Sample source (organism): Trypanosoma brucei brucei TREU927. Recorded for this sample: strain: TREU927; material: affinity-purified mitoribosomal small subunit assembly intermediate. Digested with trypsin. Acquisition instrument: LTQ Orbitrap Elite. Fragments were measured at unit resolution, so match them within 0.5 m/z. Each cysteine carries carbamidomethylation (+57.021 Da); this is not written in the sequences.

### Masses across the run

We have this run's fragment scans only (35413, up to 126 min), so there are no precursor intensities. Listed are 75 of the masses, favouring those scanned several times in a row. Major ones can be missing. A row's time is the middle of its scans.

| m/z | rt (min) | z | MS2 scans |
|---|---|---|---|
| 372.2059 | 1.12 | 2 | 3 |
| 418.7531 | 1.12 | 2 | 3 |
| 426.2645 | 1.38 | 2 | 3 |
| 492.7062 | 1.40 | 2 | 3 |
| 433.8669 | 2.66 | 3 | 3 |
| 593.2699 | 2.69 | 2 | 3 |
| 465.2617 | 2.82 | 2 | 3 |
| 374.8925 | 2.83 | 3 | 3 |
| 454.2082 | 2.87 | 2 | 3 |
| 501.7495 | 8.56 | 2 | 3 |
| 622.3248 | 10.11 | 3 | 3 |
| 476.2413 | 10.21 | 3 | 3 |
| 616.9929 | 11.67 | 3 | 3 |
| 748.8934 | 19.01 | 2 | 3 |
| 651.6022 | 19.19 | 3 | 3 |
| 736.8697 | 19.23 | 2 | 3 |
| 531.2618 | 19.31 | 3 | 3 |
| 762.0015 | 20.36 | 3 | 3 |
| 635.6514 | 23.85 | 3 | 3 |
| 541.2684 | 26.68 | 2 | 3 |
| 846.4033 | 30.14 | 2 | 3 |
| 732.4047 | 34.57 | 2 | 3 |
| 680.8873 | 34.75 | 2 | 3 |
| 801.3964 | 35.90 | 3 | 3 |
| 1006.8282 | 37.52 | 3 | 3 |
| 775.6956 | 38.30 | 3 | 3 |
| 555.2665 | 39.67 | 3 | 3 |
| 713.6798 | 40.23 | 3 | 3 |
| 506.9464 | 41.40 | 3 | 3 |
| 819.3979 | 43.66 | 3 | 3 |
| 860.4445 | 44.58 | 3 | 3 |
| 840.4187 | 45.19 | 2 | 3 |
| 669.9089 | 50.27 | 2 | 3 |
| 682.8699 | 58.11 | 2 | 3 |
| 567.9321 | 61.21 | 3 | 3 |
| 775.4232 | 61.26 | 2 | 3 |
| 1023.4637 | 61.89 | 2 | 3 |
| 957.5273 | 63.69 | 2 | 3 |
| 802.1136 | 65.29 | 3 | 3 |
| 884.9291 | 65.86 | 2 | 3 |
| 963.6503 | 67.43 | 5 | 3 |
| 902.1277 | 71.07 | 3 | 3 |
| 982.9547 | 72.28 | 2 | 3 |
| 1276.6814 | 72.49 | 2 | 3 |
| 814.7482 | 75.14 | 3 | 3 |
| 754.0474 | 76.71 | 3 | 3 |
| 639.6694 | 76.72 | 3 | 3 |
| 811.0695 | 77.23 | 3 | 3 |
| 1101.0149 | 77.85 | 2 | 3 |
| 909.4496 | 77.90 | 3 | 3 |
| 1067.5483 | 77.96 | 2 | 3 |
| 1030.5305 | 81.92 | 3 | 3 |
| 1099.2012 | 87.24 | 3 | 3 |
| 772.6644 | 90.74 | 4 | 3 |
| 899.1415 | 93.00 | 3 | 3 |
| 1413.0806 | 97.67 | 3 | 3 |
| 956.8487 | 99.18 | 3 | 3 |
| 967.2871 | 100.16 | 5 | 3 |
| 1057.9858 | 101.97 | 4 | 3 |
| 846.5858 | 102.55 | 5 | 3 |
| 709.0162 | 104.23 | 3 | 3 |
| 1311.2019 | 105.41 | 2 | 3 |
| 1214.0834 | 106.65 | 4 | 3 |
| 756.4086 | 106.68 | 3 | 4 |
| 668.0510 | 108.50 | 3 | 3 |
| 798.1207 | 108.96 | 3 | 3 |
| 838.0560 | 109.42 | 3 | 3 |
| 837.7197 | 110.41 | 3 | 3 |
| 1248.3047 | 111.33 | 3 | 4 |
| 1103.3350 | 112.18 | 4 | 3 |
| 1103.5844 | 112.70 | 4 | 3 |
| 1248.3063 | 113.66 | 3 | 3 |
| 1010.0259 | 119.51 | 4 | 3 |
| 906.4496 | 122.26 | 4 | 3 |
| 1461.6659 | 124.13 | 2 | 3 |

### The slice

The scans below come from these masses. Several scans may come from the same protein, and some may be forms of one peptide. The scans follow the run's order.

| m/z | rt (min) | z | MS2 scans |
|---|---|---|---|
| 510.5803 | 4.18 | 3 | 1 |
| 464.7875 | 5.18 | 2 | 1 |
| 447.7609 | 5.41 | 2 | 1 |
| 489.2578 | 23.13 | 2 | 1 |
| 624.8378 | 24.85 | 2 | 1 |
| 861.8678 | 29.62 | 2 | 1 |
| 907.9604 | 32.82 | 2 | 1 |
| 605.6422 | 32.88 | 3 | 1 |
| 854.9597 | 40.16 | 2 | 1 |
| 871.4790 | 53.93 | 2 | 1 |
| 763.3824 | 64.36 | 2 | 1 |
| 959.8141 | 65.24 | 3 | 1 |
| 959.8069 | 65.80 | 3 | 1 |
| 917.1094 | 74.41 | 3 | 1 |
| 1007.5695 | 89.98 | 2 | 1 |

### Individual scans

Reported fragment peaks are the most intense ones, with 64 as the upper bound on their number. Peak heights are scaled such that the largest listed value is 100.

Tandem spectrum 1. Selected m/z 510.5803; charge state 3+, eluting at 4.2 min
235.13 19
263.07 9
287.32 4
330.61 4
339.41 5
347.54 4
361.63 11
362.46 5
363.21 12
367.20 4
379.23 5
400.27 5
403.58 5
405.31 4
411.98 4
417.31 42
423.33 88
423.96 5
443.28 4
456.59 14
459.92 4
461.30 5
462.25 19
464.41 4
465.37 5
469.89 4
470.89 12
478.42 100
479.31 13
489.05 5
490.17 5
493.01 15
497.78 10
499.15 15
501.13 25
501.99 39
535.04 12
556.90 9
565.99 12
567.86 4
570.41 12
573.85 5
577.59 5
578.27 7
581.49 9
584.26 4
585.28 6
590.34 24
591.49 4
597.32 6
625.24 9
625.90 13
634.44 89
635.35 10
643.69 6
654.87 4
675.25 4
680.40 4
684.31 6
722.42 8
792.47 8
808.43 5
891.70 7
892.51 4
Leading candidate: YVHNAHSMQVTSR, 99%
Source protein: Mitochondrial RNA binding protein (Tb11.01.8620, Q381A0)
Annotation:
ion	m/z
y(3)	363.21
y(4)	462.25
y(5)	590.34
y(7)	808.43
y(10)^2	565.99
y(11)^2	634.44
y(11)^3	423.33
y(12)^3	456.59
b(2)	263.07
b(3)	400.27
b(5)	585.28
b(6)	722.42
b(8)^2	470.89
b(9)^2	535.04
b(10)^2	584.26
y(10)-H2O^2	556.90
a(2)	235.13
b(6)^2 or y(6)^2	361.63
y(5) 13C	591.49

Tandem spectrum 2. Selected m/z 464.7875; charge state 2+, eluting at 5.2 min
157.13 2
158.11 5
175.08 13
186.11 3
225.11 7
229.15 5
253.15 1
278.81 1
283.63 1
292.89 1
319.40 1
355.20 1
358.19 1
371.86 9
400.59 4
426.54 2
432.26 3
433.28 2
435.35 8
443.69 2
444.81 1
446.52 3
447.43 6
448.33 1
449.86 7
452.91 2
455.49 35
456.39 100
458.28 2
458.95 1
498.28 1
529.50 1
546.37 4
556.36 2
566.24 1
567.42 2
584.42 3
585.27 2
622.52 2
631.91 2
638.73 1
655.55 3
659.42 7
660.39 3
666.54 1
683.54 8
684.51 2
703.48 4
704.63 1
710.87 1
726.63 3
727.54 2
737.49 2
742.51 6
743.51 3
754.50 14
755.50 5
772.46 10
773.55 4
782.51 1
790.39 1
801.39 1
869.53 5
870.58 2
Leading candidate: RLLNSVAR, 99%
Source protein: Mitochondrial RNA binding protein (Tb11.01.8620, Q381A0)
Annotation:
ion	m/z
y(1)	175.08
y(4)	432.26
y(5)	546.37
y(6)	659.42
y(7)	772.46
b(5)	584.42
b(6)	683.54
b(7)	754.50
y(1)-H2O	157.13
y(1)-NH3	158.11
y(2)-NH3	229.15
a(6)	655.55
precursor-H2O^2	455.49
y(6) 13C	660.39
b(6) 13C	684.51
y(7) 13C	773.55

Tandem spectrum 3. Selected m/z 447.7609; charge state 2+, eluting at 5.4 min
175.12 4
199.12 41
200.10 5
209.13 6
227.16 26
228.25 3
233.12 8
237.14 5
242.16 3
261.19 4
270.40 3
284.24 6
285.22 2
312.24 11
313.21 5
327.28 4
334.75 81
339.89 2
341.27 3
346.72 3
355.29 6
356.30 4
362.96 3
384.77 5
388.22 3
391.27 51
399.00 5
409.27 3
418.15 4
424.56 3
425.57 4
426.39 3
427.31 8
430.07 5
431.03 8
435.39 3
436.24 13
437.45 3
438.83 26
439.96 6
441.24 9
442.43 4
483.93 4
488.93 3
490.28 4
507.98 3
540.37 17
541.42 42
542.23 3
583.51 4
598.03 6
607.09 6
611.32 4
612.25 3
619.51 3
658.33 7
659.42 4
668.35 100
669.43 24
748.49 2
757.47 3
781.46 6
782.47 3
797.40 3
Leading candidate: ILGAVEHR, 99%
Source protein: Mitochondrial RNA binding protein (Tb11.01.8620, Q381A0)
Annotation:
ion	m/z
y(1)	175.12
y(2)	312.24
y(3)	441.24
y(4)	540.37
y(5)	611.32
y(6)	668.35
y(6)^2	334.75
y(7)	781.46
y(7)^2	391.27
b(2)	227.16
b(3)	284.24
b(4)	355.29
b(6)	583.51
b(2)-H2O	209.13
b(5)-H2O	436.24
a(2)	199.12
precursor-H2O^2	438.83
y(6) 13C	669.43
y(7) 13C	782.47

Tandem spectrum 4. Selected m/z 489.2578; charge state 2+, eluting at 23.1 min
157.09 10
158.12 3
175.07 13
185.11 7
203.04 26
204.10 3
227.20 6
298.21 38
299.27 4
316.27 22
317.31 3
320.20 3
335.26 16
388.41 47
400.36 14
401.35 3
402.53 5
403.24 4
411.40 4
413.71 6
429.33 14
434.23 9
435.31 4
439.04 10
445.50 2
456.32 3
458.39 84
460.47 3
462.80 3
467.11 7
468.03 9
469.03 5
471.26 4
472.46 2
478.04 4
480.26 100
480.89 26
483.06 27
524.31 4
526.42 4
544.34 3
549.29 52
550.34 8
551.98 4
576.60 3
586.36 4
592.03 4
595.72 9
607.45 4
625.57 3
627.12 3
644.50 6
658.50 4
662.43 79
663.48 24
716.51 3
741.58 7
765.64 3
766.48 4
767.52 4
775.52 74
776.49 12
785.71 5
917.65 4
Leading candidate: TTILDVCR, 99%
Source protein: Mitochondrial RNA binding protein (Tb11.01.8620, Q381A0)
Annotation:
ion	m/z
y(2)	335.26
y(3)	434.23
y(4)	549.29
y(5)	662.43
y(6)	775.52
y(6)^2	388.41
y(7)^2	439.04
b(2)	203.04
b(3)	316.27
b(4)	429.33
b(5)	544.34
y(1)-H2O	157.09
b(2)-H2O	185.11
b(3)-H2O	298.21
b(4)-H2O	411.40
b(5)-H2O	526.42
a(2) or y(1)	175.07
precursor-H2O^2	480.26
y(3) 13C	435.31
y(4) 13C	550.34
y(5) 13C	663.48
y(6) 13C	776.49

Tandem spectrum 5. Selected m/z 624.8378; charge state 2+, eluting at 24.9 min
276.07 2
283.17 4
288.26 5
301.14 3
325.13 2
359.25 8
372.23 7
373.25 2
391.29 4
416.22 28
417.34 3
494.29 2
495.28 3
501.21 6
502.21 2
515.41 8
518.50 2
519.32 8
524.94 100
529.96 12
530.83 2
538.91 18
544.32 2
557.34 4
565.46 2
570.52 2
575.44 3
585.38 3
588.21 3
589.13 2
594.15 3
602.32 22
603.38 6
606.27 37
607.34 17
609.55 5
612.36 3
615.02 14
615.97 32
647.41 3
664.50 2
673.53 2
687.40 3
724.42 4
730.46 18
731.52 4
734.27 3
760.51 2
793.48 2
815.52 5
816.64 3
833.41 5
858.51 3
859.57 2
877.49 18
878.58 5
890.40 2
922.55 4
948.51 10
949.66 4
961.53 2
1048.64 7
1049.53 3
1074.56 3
Leading candidate: ATQAFQSVGALR, 99%
Source protein: Tim10-like domain-containing protein (Tb10.26.0390, Q389I9)
Annotation:
ion	m/z
y(2)	288.26
y(3)	359.25
y(4)	416.22
y(5)	515.41
y(6)	602.32
y(7)	730.46
y(8)	877.49
y(9)	948.51
y(10)^2	538.91
b(3)	301.14
b(4)	372.23
b(5)	519.32
b(6)	647.41
b(7)	734.27
b(8)	833.41
b(9)	890.40
b(10)	961.53
b(11)	1074.56
y(6)-NH3	585.38
y(10)-H2O^2	529.96
b(3)-H2O	283.17
b(5)-H2O	501.21
precursor-H2O^2	615.97
b(4) 13C	373.25
y(4) 13C	417.34
y(6) 13C	603.38
y(7) 13C	731.52
y(8) 13C	878.58
y(9) 13C	949.66

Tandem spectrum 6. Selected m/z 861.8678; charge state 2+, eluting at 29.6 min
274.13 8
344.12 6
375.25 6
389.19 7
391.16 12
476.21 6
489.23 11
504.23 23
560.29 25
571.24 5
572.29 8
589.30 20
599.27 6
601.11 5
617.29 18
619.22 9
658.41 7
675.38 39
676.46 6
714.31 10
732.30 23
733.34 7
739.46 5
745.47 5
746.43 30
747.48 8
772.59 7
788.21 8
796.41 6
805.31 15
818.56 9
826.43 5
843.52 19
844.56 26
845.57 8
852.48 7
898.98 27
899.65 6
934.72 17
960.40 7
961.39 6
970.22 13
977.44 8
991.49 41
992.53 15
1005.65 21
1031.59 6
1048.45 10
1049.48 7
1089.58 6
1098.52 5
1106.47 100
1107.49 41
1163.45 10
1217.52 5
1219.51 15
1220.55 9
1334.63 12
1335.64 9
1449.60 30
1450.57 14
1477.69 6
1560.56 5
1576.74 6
Leading candidate: LCDDIDMNADANEVK, 99%
Source protein: Mitochondrial RNA binding protein (Tb11.01.8620, Q381A0)
Annotation:
ion	m/z
y(3)	375.25
y(4)	489.23
y(5)	560.29
y(6)	675.38
y(7)	746.43
y(9)	991.49
y(10)	1106.47
y(11)	1219.51
y(12)	1334.63
y(13)	1449.60
y(14)^2	805.31
b(2)	274.13
b(3)	389.19
b(4)	504.23
b(5)	617.29
b(6)	732.30
b(8)	977.44
b(9)	1048.45
b(10)	1163.45
b(13)	1477.69
b(14)	1576.74
y(6)-NH3	658.41
y(10)-NH3	1089.58
y(14)-H2O^2	796.41
b(5)-H2O	599.27
b(6)-H2O	714.31
b(8)-NH3	960.40
b(11)-NH3	1217.52
a(4)	476.21
a(5)	589.30
y(6) 13C	676.46
b(6) 13C	733.34
y(7) 13C	747.48
b(8)-NH3 13C	961.39
y(9) 13C	992.53
b(9) 13C	1049.48
y(10) 13C	1107.49
y(11) 13C	1220.55
y(12) 13C	1335.64
y(13) 13C	1450.57

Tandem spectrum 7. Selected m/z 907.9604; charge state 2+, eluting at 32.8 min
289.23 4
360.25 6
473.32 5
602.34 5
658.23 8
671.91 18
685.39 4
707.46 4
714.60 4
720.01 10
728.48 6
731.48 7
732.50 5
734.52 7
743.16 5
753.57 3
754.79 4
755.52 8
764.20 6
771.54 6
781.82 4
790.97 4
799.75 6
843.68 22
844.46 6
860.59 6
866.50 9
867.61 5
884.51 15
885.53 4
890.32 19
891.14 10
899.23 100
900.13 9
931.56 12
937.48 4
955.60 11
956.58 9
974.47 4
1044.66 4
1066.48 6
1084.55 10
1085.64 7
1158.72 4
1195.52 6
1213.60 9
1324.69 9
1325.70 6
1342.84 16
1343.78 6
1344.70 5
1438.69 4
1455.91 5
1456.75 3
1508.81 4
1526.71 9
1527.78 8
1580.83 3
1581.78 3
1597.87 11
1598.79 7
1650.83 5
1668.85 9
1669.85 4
Leading candidate: ERENELLAEEELAAAK, 99%
Source protein: Transmembrane protein (Tb10.05.0050, Q388N8)
Annotation:
ion	m/z
y(3)	289.23
y(4)	360.25
y(5)	473.32
y(6)	602.34
y(7)	731.48
y(8)	860.59
y(9)	931.56
y(10)	1044.66
y(15)^2	843.68
b(5)	658.23
b(6)	771.54
b(7)	884.51
b(8)	955.60
b(9)	1084.55
b(10)	1213.60
b(11)	1342.84
b(11)^2	671.91
b(13)	1526.71
b(14)	1597.87
b(15)	1668.85
b(7)-H2O	866.50
b(8)-H2O	937.48
b(9)-H2O	1066.48
b(10)-H2O	1195.52
b(11)-H2O	1324.69
b(12)-NH3	1438.69
b(13)-H2O	1508.81
b(14)-NH3	1580.83
b(15)-H2O	1650.83
precursor-H2O^2	899.23
b(7) 13C	885.53
b(9) 13C	1085.64
b(11) 13C	1343.78
b(13) 13C	1527.78
b(14)-NH3 13C	1581.78
b(14) 13C	1598.79
b(15) 13C	1669.85

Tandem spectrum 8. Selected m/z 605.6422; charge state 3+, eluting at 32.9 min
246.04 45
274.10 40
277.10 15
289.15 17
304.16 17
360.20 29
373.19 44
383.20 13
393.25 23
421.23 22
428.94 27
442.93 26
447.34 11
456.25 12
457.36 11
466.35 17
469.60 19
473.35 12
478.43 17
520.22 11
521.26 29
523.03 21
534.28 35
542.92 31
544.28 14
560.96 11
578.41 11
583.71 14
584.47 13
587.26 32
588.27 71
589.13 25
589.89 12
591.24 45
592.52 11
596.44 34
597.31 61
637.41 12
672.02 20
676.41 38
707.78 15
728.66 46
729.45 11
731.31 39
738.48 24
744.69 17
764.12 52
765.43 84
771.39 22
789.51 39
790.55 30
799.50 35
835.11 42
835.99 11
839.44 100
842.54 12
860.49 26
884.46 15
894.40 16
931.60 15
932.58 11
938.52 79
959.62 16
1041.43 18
Same neutral mass as scan 7, at another charge and at about the same time. Recurring here: scan 7's b(7), b(11)^2, y(3), y(4), y(5), y(7), y(8) and y(9).
Leading candidate: ERENELLAEEELAAAK, 99%
Source protein: Transmembrane protein (Tb10.05.0050, Q388N8)
Annotation:
ion	m/z
y(3)	289.15
y(4)	360.20
y(5)	473.35
y(7)	731.31
y(8)	860.49
y(9)	931.60
y(9)^2	466.35
y(10)^2	523.03
y(14)^2	765.43
b(6)	771.39
b(7)	884.46
b(7)^2	442.93
b(8)^2	478.43
b(9)^2	542.92
b(11)^2	672.02
b(12)^2	728.66
b(13)^2	764.12
b(14)^2	799.50
b(15)^2	835.11
y(5)-NH3	456.25
y(9) 13C	932.58

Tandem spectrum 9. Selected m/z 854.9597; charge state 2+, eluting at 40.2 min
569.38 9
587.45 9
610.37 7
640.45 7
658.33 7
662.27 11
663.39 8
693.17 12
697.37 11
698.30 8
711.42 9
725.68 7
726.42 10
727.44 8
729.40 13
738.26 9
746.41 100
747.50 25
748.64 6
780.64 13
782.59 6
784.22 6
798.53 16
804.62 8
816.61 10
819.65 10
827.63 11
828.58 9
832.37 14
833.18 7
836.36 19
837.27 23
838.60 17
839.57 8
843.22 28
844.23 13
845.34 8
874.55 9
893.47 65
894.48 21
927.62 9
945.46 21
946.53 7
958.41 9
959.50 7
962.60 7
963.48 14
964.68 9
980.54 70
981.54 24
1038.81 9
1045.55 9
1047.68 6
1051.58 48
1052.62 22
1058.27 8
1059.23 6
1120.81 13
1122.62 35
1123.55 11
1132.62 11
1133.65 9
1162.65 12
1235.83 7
Leading candidate: VLSSSLAASFPTSNVTK, 99%
Source protein: Mitochondrial RNA binding protein (Tb11.01.8620, Q381A0)
Annotation:
ion	m/z
y(7)	746.41
y(8)	893.47
y(9)	980.54
y(10)	1051.58
y(11)	1122.62
b(6)	587.45
b(7)	658.33
b(8)	729.40
b(10)	963.48
y(9)-H2O	962.60
b(6)-H2O	569.38
b(7)-H2O	640.45
b(8)-H2O	711.42
b(9)-H2O	798.53
b(10)-H2O	945.46
y(7) 13C	747.50
y(8) 13C	894.48
b(10) 13C	964.68
y(9) 13C	981.54
y(10) 13C	1052.62
y(11) 13C	1123.55

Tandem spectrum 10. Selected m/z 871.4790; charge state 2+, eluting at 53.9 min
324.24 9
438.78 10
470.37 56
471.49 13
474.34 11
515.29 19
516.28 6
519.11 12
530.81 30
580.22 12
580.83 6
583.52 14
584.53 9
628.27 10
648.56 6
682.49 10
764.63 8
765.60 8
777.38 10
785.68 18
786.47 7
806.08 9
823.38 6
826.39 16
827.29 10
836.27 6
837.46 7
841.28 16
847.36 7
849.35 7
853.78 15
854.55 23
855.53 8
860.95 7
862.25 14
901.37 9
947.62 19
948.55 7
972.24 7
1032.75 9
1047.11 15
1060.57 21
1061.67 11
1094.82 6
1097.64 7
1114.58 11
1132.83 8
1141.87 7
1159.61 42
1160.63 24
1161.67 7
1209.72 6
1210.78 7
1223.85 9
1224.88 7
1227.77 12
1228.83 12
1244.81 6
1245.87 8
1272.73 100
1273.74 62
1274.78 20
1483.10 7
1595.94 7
Leading candidate: CRSDEEVAIVLPLLK, 99%
Source protein: Mitochondrial RNA binding protein (Tb11.01.8620, Q381A0)
Annotation:
ion	m/z
y(4)	470.37
y(5)	583.52
y(6)	682.49
y(10)	1094.82
y(11)	1223.85
b(6)	777.38
b(7)^2	438.78
b(8)	947.62
b(8)^2	474.34
b(9)	1060.57
b(9)^2	530.81
b(10)	1159.61
b(11)	1272.73
b(14)	1595.94
a(11)	1244.81
y(4) 13C	471.49
b(8) 13C	948.55
b(9) 13C	1061.67
b(10) 13C	1160.63
y(11) 13C	1224.88
b(11) 13C	1273.74

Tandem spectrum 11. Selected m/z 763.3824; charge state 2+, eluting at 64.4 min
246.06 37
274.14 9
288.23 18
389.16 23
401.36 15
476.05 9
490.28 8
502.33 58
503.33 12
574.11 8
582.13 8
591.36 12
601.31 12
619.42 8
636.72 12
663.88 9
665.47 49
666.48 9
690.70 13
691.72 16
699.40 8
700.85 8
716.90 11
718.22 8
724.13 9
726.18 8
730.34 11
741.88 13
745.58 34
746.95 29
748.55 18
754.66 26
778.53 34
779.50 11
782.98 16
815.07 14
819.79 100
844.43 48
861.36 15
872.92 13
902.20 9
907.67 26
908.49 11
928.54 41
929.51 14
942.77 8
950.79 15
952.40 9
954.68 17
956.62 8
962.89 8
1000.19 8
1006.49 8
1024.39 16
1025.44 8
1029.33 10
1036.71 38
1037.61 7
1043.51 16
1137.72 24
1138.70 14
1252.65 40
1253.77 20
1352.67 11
Leading candidate: CLDTEELYTLLR, 99%
Source protein: Tim10-like domain-containing protein (Tb10.26.0390, Q389I9)
Annotation:
ion	m/z
y(2)	288.23
y(3)	401.36
y(4)	502.33
y(5)	665.47
y(6)	778.53
y(7)	907.67
y(8)	1036.71
y(9)	1137.72
y(10)	1252.65
b(2)	274.14
b(3)	389.16
b(4)	490.28
b(5)	619.42
b(7)	861.36
b(8)	1024.39
b(5)-H2O	601.31
b(6)-H2O	730.34
b(8)-H2O	1006.49
a(2)	246.06
a(5)	591.36
precursor-H2O^2	754.66
y(4) 13C	503.33
y(5) 13C	666.48
y(6) 13C	779.50
y(7) 13C	908.49
b(8) 13C	1025.44
y(8) 13C	1037.61
y(9) 13C	1138.70
y(10) 13C	1253.77

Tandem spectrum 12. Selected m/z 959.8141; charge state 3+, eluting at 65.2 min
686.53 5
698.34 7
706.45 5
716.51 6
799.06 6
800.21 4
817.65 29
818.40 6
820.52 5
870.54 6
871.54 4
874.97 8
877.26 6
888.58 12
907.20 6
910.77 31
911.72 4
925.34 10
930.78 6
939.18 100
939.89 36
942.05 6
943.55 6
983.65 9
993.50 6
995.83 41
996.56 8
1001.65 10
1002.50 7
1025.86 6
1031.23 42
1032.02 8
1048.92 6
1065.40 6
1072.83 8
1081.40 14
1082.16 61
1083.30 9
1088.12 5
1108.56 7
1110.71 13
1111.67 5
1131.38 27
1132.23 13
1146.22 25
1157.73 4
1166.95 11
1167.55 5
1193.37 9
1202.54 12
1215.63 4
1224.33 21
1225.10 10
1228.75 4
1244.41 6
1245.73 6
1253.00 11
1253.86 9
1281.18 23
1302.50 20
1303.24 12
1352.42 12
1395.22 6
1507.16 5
Leading candidate: GFLLDAVTALGADGECSNDALQEQVRK, 90%
Source protein: Mitochondrial RNA binding protein (Tb11.01.8620, Q381A0)
Annotation:
ion	m/z
y(15)^2	874.97
y(16)^2	910.77
y(17)^2	939.18
y(18)^2	995.83
y(19)^2	1031.23
y(20)^2	1081.40
y(21)^2	1131.38
y(22)^2	1166.95
y(23)^2	1224.33
b(7)	716.51
b(9)	888.58
b(10)	1001.65
b(9)-H2O	870.54
b(10)-H2O	983.65
y(14)^2 or b(8)	817.65
b(9)-H2O 13C	871.54
b(10) 13C	1002.50

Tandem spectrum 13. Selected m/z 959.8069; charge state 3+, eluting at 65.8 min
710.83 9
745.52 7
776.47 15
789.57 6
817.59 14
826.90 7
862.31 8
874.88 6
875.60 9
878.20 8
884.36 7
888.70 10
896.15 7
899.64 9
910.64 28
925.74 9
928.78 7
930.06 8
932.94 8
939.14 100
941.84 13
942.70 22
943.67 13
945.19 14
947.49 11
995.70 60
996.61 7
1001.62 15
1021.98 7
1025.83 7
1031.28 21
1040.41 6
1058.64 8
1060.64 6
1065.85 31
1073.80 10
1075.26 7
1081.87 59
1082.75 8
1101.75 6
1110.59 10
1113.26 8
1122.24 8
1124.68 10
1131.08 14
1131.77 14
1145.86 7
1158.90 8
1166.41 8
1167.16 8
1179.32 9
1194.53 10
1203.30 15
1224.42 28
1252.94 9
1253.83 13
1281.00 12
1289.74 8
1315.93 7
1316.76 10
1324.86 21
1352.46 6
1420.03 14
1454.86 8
Same precursor as scan 12. Recurring here: scan 12's y(15)^2, y(16)^2, y(17)^2, y(18)^2, y(19)^2, y(20)^2, y(21)^2 and y(23)^2.
Leading candidate: GFLLDAVTALGADGECSNDALQEQVRK, 90%
Source protein: Mitochondrial RNA binding protein (Tb11.01.8620, Q381A0)
Annotation:
ion	m/z
y(15)^2	874.88
y(16)^2	910.64
y(17)^2	939.14
y(18)^2	995.70
y(19)^2	1031.28
y(20)^2	1081.87
y(21)^2	1131.08
y(23)^2	1224.42
y(24)^2	1281.00
b(9)	888.70
b(10)	1001.62
b(11)	1058.64
b(19)-H2O^2	945.19
b(8) or y(14)^2	817.59

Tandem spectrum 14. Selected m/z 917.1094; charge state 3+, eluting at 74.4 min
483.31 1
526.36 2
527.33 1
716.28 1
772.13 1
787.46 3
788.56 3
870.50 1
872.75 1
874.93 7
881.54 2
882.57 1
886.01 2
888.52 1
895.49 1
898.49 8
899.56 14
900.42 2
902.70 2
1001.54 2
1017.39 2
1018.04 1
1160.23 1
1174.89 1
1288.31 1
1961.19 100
Compared with scan 13, the neutral mass is about 128.09 Da lighter. Recurring here: scan 13's b(9) and b(10). Shifted by that mass, divided by the ion's charge: that scan's y(17)^2 to 874.93 (y(16)^2 here), y(20)^2 to 1017.39 (y(19)^2 here).
Leading candidate: GFLLDAVTALGADGECSNDALQEQVR, 60%
Source protein: Mitochondrial RNA binding protein (Tb11.01.8620, Q381A0), if the peptide is right
Annotation:
ion	m/z
y(16)^2	874.93
y(19)^2	1017.39
b(9)	888.52
b(10)	1001.54

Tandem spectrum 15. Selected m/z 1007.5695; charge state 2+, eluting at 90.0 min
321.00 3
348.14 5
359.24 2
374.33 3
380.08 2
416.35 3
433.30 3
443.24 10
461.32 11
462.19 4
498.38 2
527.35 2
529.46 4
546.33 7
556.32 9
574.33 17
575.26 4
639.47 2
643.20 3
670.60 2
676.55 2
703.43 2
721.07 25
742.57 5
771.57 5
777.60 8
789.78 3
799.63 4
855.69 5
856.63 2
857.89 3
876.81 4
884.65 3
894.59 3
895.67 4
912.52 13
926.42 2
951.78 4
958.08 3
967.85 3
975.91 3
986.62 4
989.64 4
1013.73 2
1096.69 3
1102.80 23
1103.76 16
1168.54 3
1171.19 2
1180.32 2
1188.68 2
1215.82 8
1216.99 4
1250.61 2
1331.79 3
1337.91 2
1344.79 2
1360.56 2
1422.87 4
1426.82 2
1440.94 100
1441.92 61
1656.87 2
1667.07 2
Leading candidate: SMELLPQLTPLDVAFVLK, 90%
Source protein: Mitochondrial RNA binding protein (Tb11.01.8620, Q381A0)
Annotation:
ion	m/z
y(6)	676.55
y(10)	1102.80
y(11)	1215.82
y(13)	1440.94
y(13)^2	721.07
y(14)^2	777.60
y(15)	1667.07
b(3)	348.14
b(4)	461.32
b(5)	574.33
b(7)	799.63
b(8)	912.52
b(9)	1013.73
y(13)-H2O	1422.87
b(4)-H2O	443.24
b(5)-H2O	556.32
b(8)-H2O	894.59
b(8)-NH3	895.67
a(4)	433.30
a(5)	546.33
a(7)	771.57
a(8)	884.65
b(4) 13C	462.19
b(5) 13C	575.26
y(10) 13C	1103.76
y(11) 13C	1216.99
y(13) 13C	1441.92

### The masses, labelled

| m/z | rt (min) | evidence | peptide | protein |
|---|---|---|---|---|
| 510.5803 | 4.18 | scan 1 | YVHNAHSMQVTSR | Mitochondrial RNA binding protein (Q381A0) |
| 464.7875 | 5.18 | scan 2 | RLLNSVAR | Mitochondrial RNA binding protein (Q381A0) |
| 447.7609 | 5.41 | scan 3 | ILGAVEHR | Mitochondrial RNA binding protein (Q381A0) |
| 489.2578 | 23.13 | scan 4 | TTILDVCR | Mitochondrial RNA binding protein (Q381A0) |
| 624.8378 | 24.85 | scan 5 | ATQAFQSVGALR | Tim10-like domain-containing protein (Q389I9) |
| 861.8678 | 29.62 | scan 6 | LCDDIDMNADANEVK | Mitochondrial RNA binding protein (Q381A0) |
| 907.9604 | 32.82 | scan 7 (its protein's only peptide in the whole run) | ERENELLAEEELAAAK | Transmembrane protein (Q388N8) (rests on one peptide) |
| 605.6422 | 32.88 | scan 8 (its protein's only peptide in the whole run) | ERENELLAEEELAAAK | Transmembrane protein (Q388N8) (rests on one peptide) |
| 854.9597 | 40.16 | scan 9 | VLSSSLAASFPTSNVTK | Mitochondrial RNA binding protein (Q381A0) |
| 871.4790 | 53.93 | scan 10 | CRSDEEVAIVLPLLK | Mitochondrial RNA binding protein (Q381A0) |
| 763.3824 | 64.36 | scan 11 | CLDTEELYTLLR | Tim10-like domain-containing protein (Q389I9) |
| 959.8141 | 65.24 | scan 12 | GFLLDAVTALGADGECSNDALQEQVRK | Mitochondrial RNA binding protein (Q381A0) |
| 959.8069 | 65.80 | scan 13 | GFLLDAVTALGADGECSNDALQEQVRK | Mitochondrial RNA binding protein (Q381A0) |
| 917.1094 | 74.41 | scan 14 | GFLLDAVTALGADGECSNDALQEQVR (uncertain) | Mitochondrial RNA binding protein (Q381A0), if the peptide is right |
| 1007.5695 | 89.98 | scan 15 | SMELLPQLTPLDVAFVLK | Mitochondrial RNA binding protein (Q381A0) |

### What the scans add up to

- Scans 1, 2, 3, 4, 6, 9, 10, 12, 13 and 15: 9 peptides of Mitochondrial RNA binding protein (Tb11.01.8620, Q381A0). These scans cover residues 331-361, 372-379, 381-398, 413-429, 503-515, 526-540 and 555-581 of its 592 residues. Scan 14 may belong here too.
- Scans 5 and 11: 2 peptides of Tim10-like domain-containing protein (Tb10.26.0390, Q389I9). These scans cover residues 15-26 and 43-54 of its 117 residues.